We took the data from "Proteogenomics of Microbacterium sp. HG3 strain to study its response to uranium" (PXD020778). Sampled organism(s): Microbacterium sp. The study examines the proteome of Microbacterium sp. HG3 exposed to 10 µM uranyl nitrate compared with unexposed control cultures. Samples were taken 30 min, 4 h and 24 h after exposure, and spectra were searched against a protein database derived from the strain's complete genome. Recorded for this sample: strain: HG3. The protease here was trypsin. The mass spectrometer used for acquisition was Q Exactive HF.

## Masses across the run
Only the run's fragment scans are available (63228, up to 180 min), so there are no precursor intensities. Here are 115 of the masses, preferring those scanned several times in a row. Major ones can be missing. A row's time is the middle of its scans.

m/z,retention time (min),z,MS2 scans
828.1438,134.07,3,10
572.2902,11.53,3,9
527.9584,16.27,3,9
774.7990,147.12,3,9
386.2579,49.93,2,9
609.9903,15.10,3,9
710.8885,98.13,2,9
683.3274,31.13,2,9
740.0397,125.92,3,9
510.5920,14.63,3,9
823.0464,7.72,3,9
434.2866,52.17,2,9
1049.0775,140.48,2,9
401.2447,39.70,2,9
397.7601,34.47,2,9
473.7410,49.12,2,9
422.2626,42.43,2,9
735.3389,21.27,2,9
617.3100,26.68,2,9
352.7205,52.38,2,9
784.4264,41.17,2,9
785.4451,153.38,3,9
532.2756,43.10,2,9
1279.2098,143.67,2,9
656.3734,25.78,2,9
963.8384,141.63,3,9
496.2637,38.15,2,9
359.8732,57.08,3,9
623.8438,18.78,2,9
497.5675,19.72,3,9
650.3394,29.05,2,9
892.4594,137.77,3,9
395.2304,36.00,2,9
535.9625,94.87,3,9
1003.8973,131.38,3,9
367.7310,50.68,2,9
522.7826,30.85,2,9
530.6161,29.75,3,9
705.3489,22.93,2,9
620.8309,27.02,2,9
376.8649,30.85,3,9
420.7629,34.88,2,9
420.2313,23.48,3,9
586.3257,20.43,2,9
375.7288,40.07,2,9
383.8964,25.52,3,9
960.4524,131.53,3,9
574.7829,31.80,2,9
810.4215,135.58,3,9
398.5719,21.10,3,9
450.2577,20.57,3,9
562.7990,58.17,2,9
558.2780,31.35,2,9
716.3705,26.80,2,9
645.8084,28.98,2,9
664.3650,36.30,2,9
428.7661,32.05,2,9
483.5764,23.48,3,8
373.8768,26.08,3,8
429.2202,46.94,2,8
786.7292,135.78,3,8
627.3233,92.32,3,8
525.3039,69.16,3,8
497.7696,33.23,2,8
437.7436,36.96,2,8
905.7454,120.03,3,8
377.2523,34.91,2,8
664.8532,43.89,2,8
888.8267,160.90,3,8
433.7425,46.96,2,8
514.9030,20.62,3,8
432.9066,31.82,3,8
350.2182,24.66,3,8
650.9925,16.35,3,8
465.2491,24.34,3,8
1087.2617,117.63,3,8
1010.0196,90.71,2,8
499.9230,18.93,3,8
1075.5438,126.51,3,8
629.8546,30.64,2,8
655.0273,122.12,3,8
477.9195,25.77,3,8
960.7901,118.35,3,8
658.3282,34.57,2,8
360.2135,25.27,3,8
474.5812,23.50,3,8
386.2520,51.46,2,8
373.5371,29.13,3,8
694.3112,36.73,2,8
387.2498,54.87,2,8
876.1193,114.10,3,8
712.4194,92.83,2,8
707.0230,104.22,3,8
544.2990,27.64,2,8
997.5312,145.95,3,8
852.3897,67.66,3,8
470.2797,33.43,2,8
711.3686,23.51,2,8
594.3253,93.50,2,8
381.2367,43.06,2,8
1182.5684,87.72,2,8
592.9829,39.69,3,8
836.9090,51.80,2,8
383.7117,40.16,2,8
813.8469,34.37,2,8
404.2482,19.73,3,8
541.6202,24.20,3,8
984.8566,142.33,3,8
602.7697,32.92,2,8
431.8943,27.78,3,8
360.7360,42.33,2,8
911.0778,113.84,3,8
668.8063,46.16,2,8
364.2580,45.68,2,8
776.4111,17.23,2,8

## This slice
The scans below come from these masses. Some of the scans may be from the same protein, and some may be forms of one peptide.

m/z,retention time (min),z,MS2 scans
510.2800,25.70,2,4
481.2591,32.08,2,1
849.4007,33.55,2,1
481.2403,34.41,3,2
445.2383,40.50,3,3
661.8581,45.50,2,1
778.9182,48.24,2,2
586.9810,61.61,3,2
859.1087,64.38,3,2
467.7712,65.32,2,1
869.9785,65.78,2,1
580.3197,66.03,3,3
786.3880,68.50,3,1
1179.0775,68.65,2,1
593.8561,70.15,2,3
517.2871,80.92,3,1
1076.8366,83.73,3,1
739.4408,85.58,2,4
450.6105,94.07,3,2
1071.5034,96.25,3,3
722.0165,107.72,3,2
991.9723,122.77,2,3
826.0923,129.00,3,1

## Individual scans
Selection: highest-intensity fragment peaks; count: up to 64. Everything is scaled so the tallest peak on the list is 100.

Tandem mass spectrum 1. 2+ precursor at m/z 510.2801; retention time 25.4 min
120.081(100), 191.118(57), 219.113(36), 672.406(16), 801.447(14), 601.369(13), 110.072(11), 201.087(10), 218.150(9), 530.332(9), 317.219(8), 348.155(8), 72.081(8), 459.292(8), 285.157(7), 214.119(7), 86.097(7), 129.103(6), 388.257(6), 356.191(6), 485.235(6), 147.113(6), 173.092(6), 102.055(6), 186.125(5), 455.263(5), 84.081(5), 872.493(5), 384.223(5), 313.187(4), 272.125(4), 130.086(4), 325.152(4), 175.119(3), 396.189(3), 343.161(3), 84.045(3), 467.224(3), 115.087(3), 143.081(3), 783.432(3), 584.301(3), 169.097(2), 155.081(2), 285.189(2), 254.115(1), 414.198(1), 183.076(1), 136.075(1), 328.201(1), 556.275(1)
Best hit: FAEAAAAAVAK, 99%
Marked peaks: Imm-V at 72.081, Imm-E-H2O at 84.045, Imm-K-NH3 at 84.081, Imm-E at 102.055, int(AA-CO) at 115.087, Imm-F at 120.081, y1-H2O at 129.103, y1-NH3 at 130.086, int(AA) at 143.081, y1 at 147.113, int(AE-CO) at 173.092, int(AE-H2O) at 183.076, a2 at 191.118, int(AE) at 201.087, int(AAA) at 214.119, y2 at 218.150, b2 at 219.113, int(AEA-H2O) at 254.115, int(AEA) at 272.125, int(AAAA) at 285.157, int(AAAV) at 313.187, y3 at 317.219, int(AEAA) at 343.161, b3 at 348.155, y4 at 388.257, y5 at 459.292, y6 at 530.332, y7 at 601.369, y8 at 672.406, y9-H2O at 783.432, y9 at 801.447, y10 at 872.493

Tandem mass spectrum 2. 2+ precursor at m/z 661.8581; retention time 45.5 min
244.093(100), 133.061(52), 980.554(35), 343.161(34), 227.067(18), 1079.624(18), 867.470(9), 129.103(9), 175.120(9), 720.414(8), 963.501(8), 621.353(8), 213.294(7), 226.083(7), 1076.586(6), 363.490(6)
Best hit: DQVIVRHDLID, 50% / DQVIVRHDLLD, 50%
Source protein: a variant or close relative of Adenylosuccinate synthase (NMQ05_00465, A0ACD4B5X1, Microbacterium maritypicum)
Marked peaks for the leading candidate: b2-H2O at 226.083, b2-NH3 at 227.067, b2 at 244.093, b3 at 343.161, y7 at 867.470, b8 at 963.501, y8 at 980.554, b9 at 1076.586, y9 at 1079.624

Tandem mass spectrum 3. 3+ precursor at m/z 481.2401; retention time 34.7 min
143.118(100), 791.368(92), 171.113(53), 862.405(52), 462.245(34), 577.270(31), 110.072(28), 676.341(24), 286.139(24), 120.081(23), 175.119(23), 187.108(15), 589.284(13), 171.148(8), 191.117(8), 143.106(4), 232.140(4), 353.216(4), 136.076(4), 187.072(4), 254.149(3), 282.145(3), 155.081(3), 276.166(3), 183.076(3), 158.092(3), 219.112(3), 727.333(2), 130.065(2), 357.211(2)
Best hit: unassigned
Several fragments fit a peptide of similar m/z: VADVDWTR (2+, m/z 481.24): b2 at 171.113, y1 at 175.119, y2 at 276.166, b3 at 286.139, y3 at 462.245, y4 at 577.270, y5 at 676.341, y6 at 791.368, y7 at 862.405

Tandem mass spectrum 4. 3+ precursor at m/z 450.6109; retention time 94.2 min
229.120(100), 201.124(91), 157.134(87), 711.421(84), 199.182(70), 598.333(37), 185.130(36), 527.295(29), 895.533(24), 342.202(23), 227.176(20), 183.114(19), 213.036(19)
Best hit: LDLLAILASHGVK, 99%
Marked peaks: int(LA-CO) at 157.134, int(LA) at 185.130, int(LL-CO) at 199.182, a2 at 201.124, int(LL) at 227.176, b2 at 229.120, b3 at 342.202, y5 at 527.295, y6 at 598.333, y7 at 711.421, y9 at 895.533

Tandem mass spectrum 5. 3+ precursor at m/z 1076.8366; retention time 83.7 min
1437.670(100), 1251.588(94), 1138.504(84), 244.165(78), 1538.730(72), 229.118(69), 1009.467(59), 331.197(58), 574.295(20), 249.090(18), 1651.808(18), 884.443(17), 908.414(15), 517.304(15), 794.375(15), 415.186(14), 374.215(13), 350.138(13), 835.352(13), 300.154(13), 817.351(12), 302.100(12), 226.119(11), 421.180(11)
Best hit: LDADTM(ox)TAIDEALGDTVNRDAENTYSVSPK, 60%
Marked peaks: b2 at 229.118, y2 at 244.165, b3 at 300.154, int(DAD) at 302.100, y3 at 331.197, int(TM(ox)T) at 350.138, b4 at 415.186, y5 at 517.304, b8-H2O at 817.351, b8 at 835.352
Likely co-fragmented peptide: LASETLTWLETNGYAEQAR (2+, m/z 1077.03): y3 at 374.215, y5 at 574.295, y7 at 794.375, y9 at 1009.467, y10 at 1138.504, y11 at 1251.588, y12 at 1437.670, y13 at 1538.730, y14 at 1651.808

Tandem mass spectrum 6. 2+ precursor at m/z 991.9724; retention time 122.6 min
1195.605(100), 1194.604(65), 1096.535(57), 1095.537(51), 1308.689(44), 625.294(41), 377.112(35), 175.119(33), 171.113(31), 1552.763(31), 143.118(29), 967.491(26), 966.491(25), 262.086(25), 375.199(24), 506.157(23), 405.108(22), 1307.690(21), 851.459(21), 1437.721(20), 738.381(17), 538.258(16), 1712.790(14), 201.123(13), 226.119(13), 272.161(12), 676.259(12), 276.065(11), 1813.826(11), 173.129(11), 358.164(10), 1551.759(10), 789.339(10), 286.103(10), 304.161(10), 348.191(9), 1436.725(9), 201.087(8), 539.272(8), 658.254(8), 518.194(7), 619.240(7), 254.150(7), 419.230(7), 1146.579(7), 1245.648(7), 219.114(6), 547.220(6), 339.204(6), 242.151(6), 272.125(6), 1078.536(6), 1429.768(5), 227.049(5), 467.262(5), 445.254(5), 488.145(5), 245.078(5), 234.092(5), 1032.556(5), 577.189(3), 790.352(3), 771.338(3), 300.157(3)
Best hit: AVTC(cam)DEIVEDLLSYAER, 99%
Marked peaks: a2 at 143.118, b2 at 171.113, int(VT-CO) at 173.129, y1 at 175.119, int(AE) at 201.087, int(VT) at 201.123, int(TC(cam)-CO) at 234.092, int(DE) at 245.078, b3-H2O at 254.150, int(TC(cam)) at 262.086, b3 at 272.161, int(C(cam)D) at 276.065, y2 at 304.161, int(DEI) at 358.164, y3 at 375.199, int(TC(cam)D) at 377.112, int(C(cam)DE) at 405.108, int(TC(cam)DE) at 506.157, int(C(cam)DEI) at 518.194, y4 at 538.258, y9-H2O++ at 539.272, b5 at 547.220, y5 at 625.294, b6-H2O at 658.254, b6 at 676.259, y6 at 738.381, b7-H2O at 771.338, b7 at 789.339, y7 at 851.459, y8 at 966.491, y8 13C at 967.491, y9 at 1095.537, y9 13C at 1096.535, y10 at 1194.604, y11 at 1307.690, y12 at 1436.725, y13 at 1551.759

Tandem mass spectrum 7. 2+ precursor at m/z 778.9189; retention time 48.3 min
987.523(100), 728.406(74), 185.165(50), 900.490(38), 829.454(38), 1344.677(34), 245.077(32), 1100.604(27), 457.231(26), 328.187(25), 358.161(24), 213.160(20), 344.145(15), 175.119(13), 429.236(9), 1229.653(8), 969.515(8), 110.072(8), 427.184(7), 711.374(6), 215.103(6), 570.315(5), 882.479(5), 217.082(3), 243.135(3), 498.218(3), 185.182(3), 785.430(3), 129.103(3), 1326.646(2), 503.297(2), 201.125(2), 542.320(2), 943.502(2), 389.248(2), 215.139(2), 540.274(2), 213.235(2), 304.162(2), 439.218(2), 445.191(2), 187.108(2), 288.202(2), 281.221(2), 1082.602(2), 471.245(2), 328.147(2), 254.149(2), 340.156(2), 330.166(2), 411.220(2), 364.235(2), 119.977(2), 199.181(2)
Best hit: IVDELSATPQNTLR, 99%
Marked peaks: y1 at 175.119, a2 at 185.165, int(VD-CO) at 187.108, int(LS) at 201.125, b2 at 213.160, int(VD) at 215.103, int(TL) at 215.139, int(DE-CO) at 217.082, int(EL) at 243.135, int(DE) at 245.077, y2 at 288.202, b3 at 328.187, int(ELS) at 330.166, int(VDE) at 344.145, int(DEL) at 358.161, y3 at 389.248, a4 at 429.236, b4-H2O at 439.218, int(DELS) at 445.191, b4 at 457.231, y4 at 503.297, a5 at 542.320, b5 at 570.315, y6-NH3 at 711.374, y6 at 728.406, y7 at 829.454, y8-H2O at 882.479, y8 at 900.490, y9-H2O at 969.515, y9 at 987.523, y10-H2O at 1082.602, y10 at 1100.604, y11 at 1229.653, y12 at 1344.677

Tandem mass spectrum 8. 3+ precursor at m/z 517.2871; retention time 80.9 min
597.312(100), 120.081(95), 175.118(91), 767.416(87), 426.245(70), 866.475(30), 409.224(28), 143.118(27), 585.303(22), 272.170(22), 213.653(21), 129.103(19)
Best hit: PSTWLVVGLGNPGPR, 99%
Marked peaks: y1 at 175.118, y2 at 272.170, y4-NH3 at 409.224, y4 at 426.245, b5 at 585.303, y6 at 597.312, y8 at 767.416, y9 at 866.475

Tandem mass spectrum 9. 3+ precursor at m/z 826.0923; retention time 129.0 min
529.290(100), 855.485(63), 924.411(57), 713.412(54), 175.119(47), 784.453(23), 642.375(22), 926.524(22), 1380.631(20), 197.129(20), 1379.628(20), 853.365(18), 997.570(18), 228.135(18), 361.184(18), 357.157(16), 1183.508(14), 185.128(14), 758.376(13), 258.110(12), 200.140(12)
Best hit: LDILTGLEQIPVC(cam)VAYDVDGER with an M+1 precursor, 90%
Source protein: Adenylosuccinate synthase (NMQ05_00465, A0ACD4B5X1, Microbacterium maritypicum)
Marked peaks: y1 at 175.119, int(PVC(cam)) at 357.157, y3 at 361.184, y7 at 853.365, b8 at 855.485, y8 at 924.411, y10 at 1183.508, y12 at 1379.628, y12 13C at 1380.631

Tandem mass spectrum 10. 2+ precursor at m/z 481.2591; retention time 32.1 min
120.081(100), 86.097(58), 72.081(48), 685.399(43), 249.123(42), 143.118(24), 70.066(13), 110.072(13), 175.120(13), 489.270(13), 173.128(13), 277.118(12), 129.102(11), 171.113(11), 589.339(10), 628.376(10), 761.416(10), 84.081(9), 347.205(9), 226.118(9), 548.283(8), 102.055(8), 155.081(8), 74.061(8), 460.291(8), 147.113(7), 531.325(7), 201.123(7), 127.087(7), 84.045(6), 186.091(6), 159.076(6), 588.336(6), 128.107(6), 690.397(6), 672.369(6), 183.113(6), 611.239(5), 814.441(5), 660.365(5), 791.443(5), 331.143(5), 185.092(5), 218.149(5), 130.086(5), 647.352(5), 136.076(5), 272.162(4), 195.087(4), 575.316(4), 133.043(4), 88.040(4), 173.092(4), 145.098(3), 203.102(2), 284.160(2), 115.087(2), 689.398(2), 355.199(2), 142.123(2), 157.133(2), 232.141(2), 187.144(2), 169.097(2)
Best hit: FEGPALATR, 99%
Marked peaks: Imm-P at 70.066, Imm-T at 74.061, Imm-E-H2O at 84.045, Imm-L/I at 86.097, Imm-E at 102.055, Imm-F at 120.081, int(GP-CO) at 127.087, int(AT-CO) at 145.098, int(GP) at 155.081, int(PA) at 169.097, int(AT) at 173.092, y1 at 175.120, int(GPA) at 226.118, a2 at 249.123, b2 at 277.118, y3 at 347.205, y4 at 460.291, y5 at 531.325, y6 at 628.376, y7 at 685.399, y8 at 814.441

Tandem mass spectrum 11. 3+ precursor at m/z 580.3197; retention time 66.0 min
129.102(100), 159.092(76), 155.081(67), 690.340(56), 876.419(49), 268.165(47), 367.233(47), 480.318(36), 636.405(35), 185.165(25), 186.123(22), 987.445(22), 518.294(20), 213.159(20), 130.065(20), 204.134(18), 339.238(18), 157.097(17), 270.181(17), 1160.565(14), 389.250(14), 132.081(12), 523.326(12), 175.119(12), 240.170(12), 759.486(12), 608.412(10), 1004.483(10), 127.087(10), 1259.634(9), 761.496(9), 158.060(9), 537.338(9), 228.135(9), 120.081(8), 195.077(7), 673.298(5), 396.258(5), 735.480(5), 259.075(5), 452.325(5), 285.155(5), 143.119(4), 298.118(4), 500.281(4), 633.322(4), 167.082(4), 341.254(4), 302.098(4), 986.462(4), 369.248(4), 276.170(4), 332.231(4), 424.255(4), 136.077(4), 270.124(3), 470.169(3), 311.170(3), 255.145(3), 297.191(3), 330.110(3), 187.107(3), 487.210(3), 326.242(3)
Best hit: PGIVIVGVQWGDEGKGK, 99%
Source protein: Adenylosuccinate synthase (NMQ05_00465, A0ACD4B5X1, Microbacterium maritypicum)
Marked peaks: a2 at 127.087, y1-H2O at 129.102, b2 at 155.081, int(VG) at 157.097, Imm-W at 159.092, int(IV-CO) at 185.165, y2-H2O at 186.123, y2-NH3 at 187.107, y2 at 204.134, int(IV) at 213.159, int(VQ) at 228.135, a3 at 240.170, b3 at 268.165, int(GIV) at 270.181, int(GVQ) at 285.155, int(GDE) at 302.098, int(IVI) at 326.242, y3 at 332.231, a4 at 339.238, b4 at 367.233, int(VIVG) at 369.248, y4 at 389.250, a5 at 452.325, b5 at 480.318, y5-H2O at 500.281, y5 at 518.294, a7 at 608.412, y6 at 633.322, b7 at 636.405, y7 at 690.340, b8 at 735.480, y8 at 876.419, y9-H2O at 986.462, y9-NH3 at 987.445, y9 at 1004.483, y11 at 1160.565, y12 at 1259.634

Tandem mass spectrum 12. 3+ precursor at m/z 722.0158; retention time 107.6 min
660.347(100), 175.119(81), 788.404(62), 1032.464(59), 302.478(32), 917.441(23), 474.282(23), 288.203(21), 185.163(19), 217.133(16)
Best hit: VGSGPFPTELFDEQGEWLR, 90%
Source protein: Adenylosuccinate synthase (NMQ05_00465, A0ACD4B5X1, Microbacterium maritypicum)
Marked peaks: y1 at 175.119, y2 at 288.203, y3 at 474.282, y5 at 660.347, y6 at 788.404, y7 at 917.441, y8 at 1032.464

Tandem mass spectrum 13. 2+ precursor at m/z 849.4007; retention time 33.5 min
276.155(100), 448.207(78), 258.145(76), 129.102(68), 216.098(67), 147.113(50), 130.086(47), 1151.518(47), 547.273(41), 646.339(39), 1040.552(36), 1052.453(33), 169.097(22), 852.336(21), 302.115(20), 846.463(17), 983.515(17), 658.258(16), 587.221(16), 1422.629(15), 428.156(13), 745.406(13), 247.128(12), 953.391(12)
Best hit: FN(-nh3)GGNNAGHTVVVGDEK, 50% / FNGGN(-nh3)NAGHTVVVGDEK, 10% / FNGGNN(-nh3)AGHTVVVGDEK, 10%
Source protein: Adenylosuccinate synthase (NMQ05_00465, A0ACD4B5X1, Microbacterium maritypicum), if the peptide is right
Marked peaks for the leading candidate: y1-H2O at 129.102, y1-NH3 at 130.086, y1 at 147.113, y2-H2O at 258.145, y2 at 276.155, b3 at 302.115, y4 at 448.207, y5 at 547.273, b6 at 587.221, y6 at 646.339, b7 at 658.258, y7 at 745.406, y8 at 846.463, b9 at 852.336, b10 at 953.391, y9 at 983.515, b11 at 1052.453, b12 at 1151.518, b15 at 1422.629

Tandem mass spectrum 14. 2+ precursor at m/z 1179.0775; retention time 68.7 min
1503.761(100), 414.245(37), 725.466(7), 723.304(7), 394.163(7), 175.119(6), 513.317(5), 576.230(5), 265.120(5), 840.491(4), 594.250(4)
Best hit: TYEAEFLPGGAHEDDVIVPAAR, 90%
Marked peaks: y1 at 175.119, b2 at 265.120, b3 at 394.163, y4 at 414.245, y5 at 513.317, b5-H2O at 576.230, b5 at 594.250, b6-H2O at 723.304, y7 at 725.466, y8 at 840.491, y15 at 1503.761

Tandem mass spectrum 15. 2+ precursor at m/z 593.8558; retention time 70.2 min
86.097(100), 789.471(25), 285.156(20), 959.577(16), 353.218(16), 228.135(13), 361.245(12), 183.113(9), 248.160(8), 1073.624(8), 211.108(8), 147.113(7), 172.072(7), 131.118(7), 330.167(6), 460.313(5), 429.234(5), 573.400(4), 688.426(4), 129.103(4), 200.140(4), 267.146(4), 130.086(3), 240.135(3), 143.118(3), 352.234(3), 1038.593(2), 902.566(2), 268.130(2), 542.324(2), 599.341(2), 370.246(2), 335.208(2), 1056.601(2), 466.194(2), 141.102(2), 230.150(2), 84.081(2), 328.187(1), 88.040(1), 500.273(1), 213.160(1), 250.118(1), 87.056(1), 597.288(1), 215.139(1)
Best hit: INGITDLVLTK, 99%
Source protein: Adenylosuccinate synthase (NMQ05_00465, A0ACD4B5X1, Microbacterium maritypicum)
Marked peaks: Imm-K-NH3 at 84.081, Imm-L/I at 86.097, Imm-N at 87.056, Imm-D at 88.040, y1-H2O at 129.103, y1-NH3 at 130.086, y1 at 147.113, int(NG) at 172.072, a2 at 200.140, b2-NH3 at 211.108, int(LV) at 213.160, int(IT) at 215.139, b2 at 228.135, y2-H2O at 230.150, y2 at 248.160, b3-H2O at 267.146, b3-NH3 at 268.130, b3 at 285.156, int(DLV) at 328.187, int(ITD) at 330.167, y3 at 361.245, int(TDLV) at 429.234, y4 at 460.313, y5 at 573.400, b6-NH3 at 597.288, y6 at 688.426, y7 at 789.471, y9 at 959.577, y10-NH3 at 1056.601, y10 at 1073.624

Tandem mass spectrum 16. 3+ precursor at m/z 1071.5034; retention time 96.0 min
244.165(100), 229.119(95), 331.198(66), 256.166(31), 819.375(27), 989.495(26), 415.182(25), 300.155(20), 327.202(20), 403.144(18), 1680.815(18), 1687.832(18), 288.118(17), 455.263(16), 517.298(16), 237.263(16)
Best hit: LDADTMTAIDEALGDTVNRDAENTYSVSPK, 60%
Marked peaks: b2 at 229.119, y2 at 244.165, int(ADT) at 288.118, b3 at 300.155, y3 at 331.198, int(DADT) at 403.144, b4 at 415.182, y5 at 517.298, y15 at 1680.815

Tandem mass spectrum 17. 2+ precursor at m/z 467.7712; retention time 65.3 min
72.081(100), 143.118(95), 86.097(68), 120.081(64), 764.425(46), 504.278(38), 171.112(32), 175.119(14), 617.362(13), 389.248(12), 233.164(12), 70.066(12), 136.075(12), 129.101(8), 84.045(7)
Best hit: AVFLDLTR, 99%
Marked peaks: Imm-V at 72.081, Imm-L/I at 86.097, Imm-F at 120.081, a2 at 143.118, b2 at 171.112, y1 at 175.119, y3 at 389.248, y4 at 504.278, y5 at 617.362, y6 at 764.425

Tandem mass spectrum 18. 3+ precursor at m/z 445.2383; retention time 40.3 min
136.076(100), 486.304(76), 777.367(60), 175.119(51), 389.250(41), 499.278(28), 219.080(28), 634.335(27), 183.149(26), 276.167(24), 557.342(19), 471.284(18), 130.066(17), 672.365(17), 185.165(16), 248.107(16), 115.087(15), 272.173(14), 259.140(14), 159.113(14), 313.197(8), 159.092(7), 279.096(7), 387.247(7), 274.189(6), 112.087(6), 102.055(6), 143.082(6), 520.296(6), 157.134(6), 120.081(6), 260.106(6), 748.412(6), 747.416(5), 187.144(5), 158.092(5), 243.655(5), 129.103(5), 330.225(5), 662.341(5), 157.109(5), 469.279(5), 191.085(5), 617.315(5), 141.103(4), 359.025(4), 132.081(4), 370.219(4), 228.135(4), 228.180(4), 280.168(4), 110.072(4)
Best hit: RVGWYDAPITR, 99%
Source protein: Adenylosuccinate synthase (NMQ05_00465, A0ACD4B5X1, Microbacterium maritypicum)
Marked peaks: Imm-R-NH3 at 112.087, b2-NH3++ at 120.081, Imm-Y at 136.076, y1-H2O at 157.109, y1-NH3 at 158.092, Imm-W at 159.092, y1 at 175.119, a2 at 228.180, y4++ at 243.655, y2-NH3 at 259.140, y2 at 276.167, int(YD) at 279.096, b3 at 313.197, y3 at 389.250, y4-NH3 at 469.279, a4 at 471.284, y4 at 486.304, b4 at 499.278, y5 at 557.342, b5 at 662.341, y6 at 672.365, b6 at 777.367

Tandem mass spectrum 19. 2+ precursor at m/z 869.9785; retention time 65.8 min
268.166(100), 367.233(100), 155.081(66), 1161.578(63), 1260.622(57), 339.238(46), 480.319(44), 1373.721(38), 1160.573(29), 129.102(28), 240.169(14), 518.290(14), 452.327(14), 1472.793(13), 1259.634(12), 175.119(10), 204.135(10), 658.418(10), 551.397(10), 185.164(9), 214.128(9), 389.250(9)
The same neutral mass as scan 11, at another charge and at about the same time. Recurring here: scan 11's b3, b4, b5, y2, y4, y5, y11 and y12.
Best hit: PGIVIVGVQWGDEGKGK, 99%
Source protein: Adenylosuccinate synthase (NMQ05_00465, A0ACD4B5X1, Microbacterium maritypicum)
Marked peaks: y1-H2O at 129.102, b2 at 155.081, y2 at 204.135, a3 at 240.169, b3 at 268.166, a4 at 339.238, b4 at 367.233, y4 at 389.250, b5 at 480.319, y5 at 518.290, y11 at 1160.573, y12 at 1259.634

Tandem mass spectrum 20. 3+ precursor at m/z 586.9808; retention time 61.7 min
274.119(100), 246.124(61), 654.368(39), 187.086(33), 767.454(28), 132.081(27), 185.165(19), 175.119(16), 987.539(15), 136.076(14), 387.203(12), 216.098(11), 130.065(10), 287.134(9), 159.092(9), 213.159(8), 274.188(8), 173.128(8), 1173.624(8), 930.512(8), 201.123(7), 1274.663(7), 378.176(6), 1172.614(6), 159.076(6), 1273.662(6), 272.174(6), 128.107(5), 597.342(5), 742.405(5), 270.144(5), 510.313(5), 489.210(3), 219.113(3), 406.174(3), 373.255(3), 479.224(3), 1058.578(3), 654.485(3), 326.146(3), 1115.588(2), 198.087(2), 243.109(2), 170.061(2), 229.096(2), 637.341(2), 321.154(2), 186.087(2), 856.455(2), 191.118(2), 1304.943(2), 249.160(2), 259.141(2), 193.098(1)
Best hit: SWIVTGGAGYIGSHVVR, 99%
Marked peaks: Imm-Y at 136.076, int(TG) at 159.076, Imm-W at 159.092, int(VT-CO) at 173.128, y1 at 175.119, int(IV-CO) at 185.165, int(GGA) at 186.087, int(TGG-H2O) at 198.087, int(VT) at 201.123, int(IV) at 213.159, int(TGG) at 216.098, int(GGAG) at 243.109, a2 at 246.124, b2 at 274.119, y2 at 274.188, int(TGGA) at 287.134, y3 at 373.255, b3 at 387.203, y4 at 510.313, y5 at 597.342, y13++ at 637.341, y6 at 654.368, y7 at 767.454, y8 at 930.512, y9 at 987.539, y10 at 1058.578, y11 at 1115.588, y12 at 1172.614, y12 13C at 1173.624, y13 at 1273.662, y13 13C at 1274.663

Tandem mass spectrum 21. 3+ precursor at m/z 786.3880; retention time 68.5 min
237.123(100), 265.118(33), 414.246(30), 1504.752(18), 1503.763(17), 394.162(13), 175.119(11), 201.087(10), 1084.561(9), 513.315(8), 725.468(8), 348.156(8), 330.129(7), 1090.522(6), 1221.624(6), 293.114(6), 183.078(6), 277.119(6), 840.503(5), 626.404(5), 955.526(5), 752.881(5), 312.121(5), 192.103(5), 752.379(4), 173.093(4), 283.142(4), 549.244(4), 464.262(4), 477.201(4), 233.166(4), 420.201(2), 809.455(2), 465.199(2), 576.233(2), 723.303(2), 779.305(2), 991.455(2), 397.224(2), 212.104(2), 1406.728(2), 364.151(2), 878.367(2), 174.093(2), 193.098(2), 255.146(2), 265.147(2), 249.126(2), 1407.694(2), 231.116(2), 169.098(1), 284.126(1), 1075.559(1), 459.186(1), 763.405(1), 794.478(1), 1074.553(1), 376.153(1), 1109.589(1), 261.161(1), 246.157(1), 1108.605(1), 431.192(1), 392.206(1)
Same neutral mass as scan 14, in a different charge state and at about the same time. The peaks in common include that scan's b2, b3, y1, y4, y5, y7, y8 and y15.
Best hit: TYEAEFLPGGAHEDDVIVPAAR, 99%
Marked peaks: int(PA) at 169.098, int(EA-CO) at 173.093, y1 at 175.119, int(EA-H2O) at 183.078, int(EA) at 201.087, int(PGG) at 212.104, int(FL-CO) at 233.166, a2 at 237.123, y2 at 246.157, int(EF-CO) at 249.126, int(FL) at 261.161, b2 at 265.118, int(EF) at 277.119, int(PGGA) at 283.142, int(YE) at 293.114, int(EAE-H2O) at 312.121, int(EAE) at 330.129, int(AEF) at 348.156, int(YEA) at 364.151, b3-H2O at 376.153, b3 at 394.162, y4-NH3 at 397.224, y4 at 414.246, int(PGGAH) at 420.201, b4 at 465.199, int(EAEF) at 477.201, y5 at 513.315, int(PGGAHE) at 549.244, b5-H2O at 576.233, y6 at 626.404, b6-H2O at 723.303, y7 at 725.468, y15++ at 752.379, y15++ 13C at 752.881, y8 at 840.503, y9 at 955.526, y10 at 1084.561, y11 at 1221.624, y14 at 1406.728, y15 at 1503.763

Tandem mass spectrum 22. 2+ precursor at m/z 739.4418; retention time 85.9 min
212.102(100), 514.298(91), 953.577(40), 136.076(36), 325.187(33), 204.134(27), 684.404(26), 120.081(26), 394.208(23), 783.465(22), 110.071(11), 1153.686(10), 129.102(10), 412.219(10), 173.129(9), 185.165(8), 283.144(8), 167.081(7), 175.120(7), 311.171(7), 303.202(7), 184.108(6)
Best hit: PNLSIGIVGLPNVGK, 99%
Marked peaks: y1-H2O at 129.102, a2 at 184.108, y2 at 204.134, b2 at 212.102, y3 at 303.202, int(PNV) at 311.171, b3 at 325.187, b4-H2O at 394.208, b4 at 412.219, y5 at 514.298, y7 at 684.404, y8 at 783.465, y10 at 953.577, y12 at 1153.686

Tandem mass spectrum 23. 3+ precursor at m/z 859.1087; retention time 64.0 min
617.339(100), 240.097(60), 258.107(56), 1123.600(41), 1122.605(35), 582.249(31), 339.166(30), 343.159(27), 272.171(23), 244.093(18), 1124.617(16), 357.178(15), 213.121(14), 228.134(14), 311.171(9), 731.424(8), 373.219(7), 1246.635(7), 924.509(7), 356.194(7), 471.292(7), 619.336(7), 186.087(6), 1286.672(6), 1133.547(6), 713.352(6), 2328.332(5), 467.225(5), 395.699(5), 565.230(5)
Best hit: EQVQDIIGQGQQQPTGHIPFTPR with an M+1 precursor, 90%
Source protein: ATP-dependent Clp protease ATP-binding subunit (PWF71_14845, A0AAJ5VA97, Microbacterium maritypicum)
Marked peaks: int(GQ) at 186.087, int(QV) at 228.134, b2-H2O at 240.097, int(QD) at 244.093, b2 at 258.107, y2 at 272.171, b3-H2O at 339.166, int(VQD) at 343.159, y3-NH3 at 356.194, b3 at 357.178, y3 at 373.219, b4-H2O at 467.225, b5-H2O at 582.249, y5 at 617.339, b6 at 713.352, y8 at 924.509, y10 at 1122.605, y10 13C at 1123.600

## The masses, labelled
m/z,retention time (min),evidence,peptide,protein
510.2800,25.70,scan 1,FAEAAAAAVAK,-
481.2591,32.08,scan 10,FEGPALATR,-
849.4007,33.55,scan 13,FN(-nh3)GGNNAGHTVVVGDEK (only a guess),"Adenylosuccinate synthase (A0ACD4B5X1), if the peptide is right"
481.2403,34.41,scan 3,not assigned,-
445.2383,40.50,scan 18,RVGWYDAPITR,Adenylosuccinate synthase (A0ACD4B5X1)
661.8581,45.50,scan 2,DQVIVRHDLID (I or L uncertain),a variant or close relative of Adenylosuccinate synthase (A0ACD4B5X1)
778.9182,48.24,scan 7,IVDELSATPQNTLR,-
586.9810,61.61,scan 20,SWIVTGGAGYIGSHVVR,-
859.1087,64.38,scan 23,EQVQDIIGQGQQQPTGHIPFTPR with an M+1 precursor,ATP-dependent Clp protease ATP-binding subunit (A0AAJ5VA97)
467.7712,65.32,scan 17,AVFLDLTR,-
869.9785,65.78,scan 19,PGIVIVGVQWGDEGKGK,Adenylosuccinate synthase (A0ACD4B5X1)
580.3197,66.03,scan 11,PGIVIVGVQWGDEGKGK,Adenylosuccinate synthase (A0ACD4B5X1)
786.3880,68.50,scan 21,TYEAEFLPGGAHEDDVIVPAAR,-
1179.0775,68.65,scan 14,TYEAEFLPGGAHEDDVIVPAAR,-
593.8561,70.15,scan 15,INGITDLVLTK,Adenylosuccinate synthase (A0ACD4B5X1)
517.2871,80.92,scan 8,PSTWLVVGLGNPGPR,-
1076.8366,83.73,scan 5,LDADTM(ox)TAIDEALGDTVNRDAENTYSVSPK (uncertain),-
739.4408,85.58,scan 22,PNLSIGIVGLPNVGK,-
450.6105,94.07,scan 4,LDLLAILASHGVK,-
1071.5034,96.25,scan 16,LDADTMTAIDEALGDTVNRDAENTYSVSPK (uncertain),-
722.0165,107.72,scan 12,VGSGPFPTELFDEQGEWLR,Adenylosuccinate synthase (A0ACD4B5X1)
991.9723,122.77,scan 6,AVTC(cam)DEIVEDLLSYAER,-
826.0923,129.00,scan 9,LDILTGLEQIPVC(cam)VAYDVDGER with an M+1 precursor,Adenylosuccinate synthase (A0ACD4B5X1)

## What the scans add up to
- Scans 2, 9, 11, 12, 15, 18 and 19: 6 peptides of Adenylosuccinate synthase (NMQ05_00465, A0ACD4B5X1, Microbacterium maritypicum) or of its close relatives. Scan 13 may belong here too.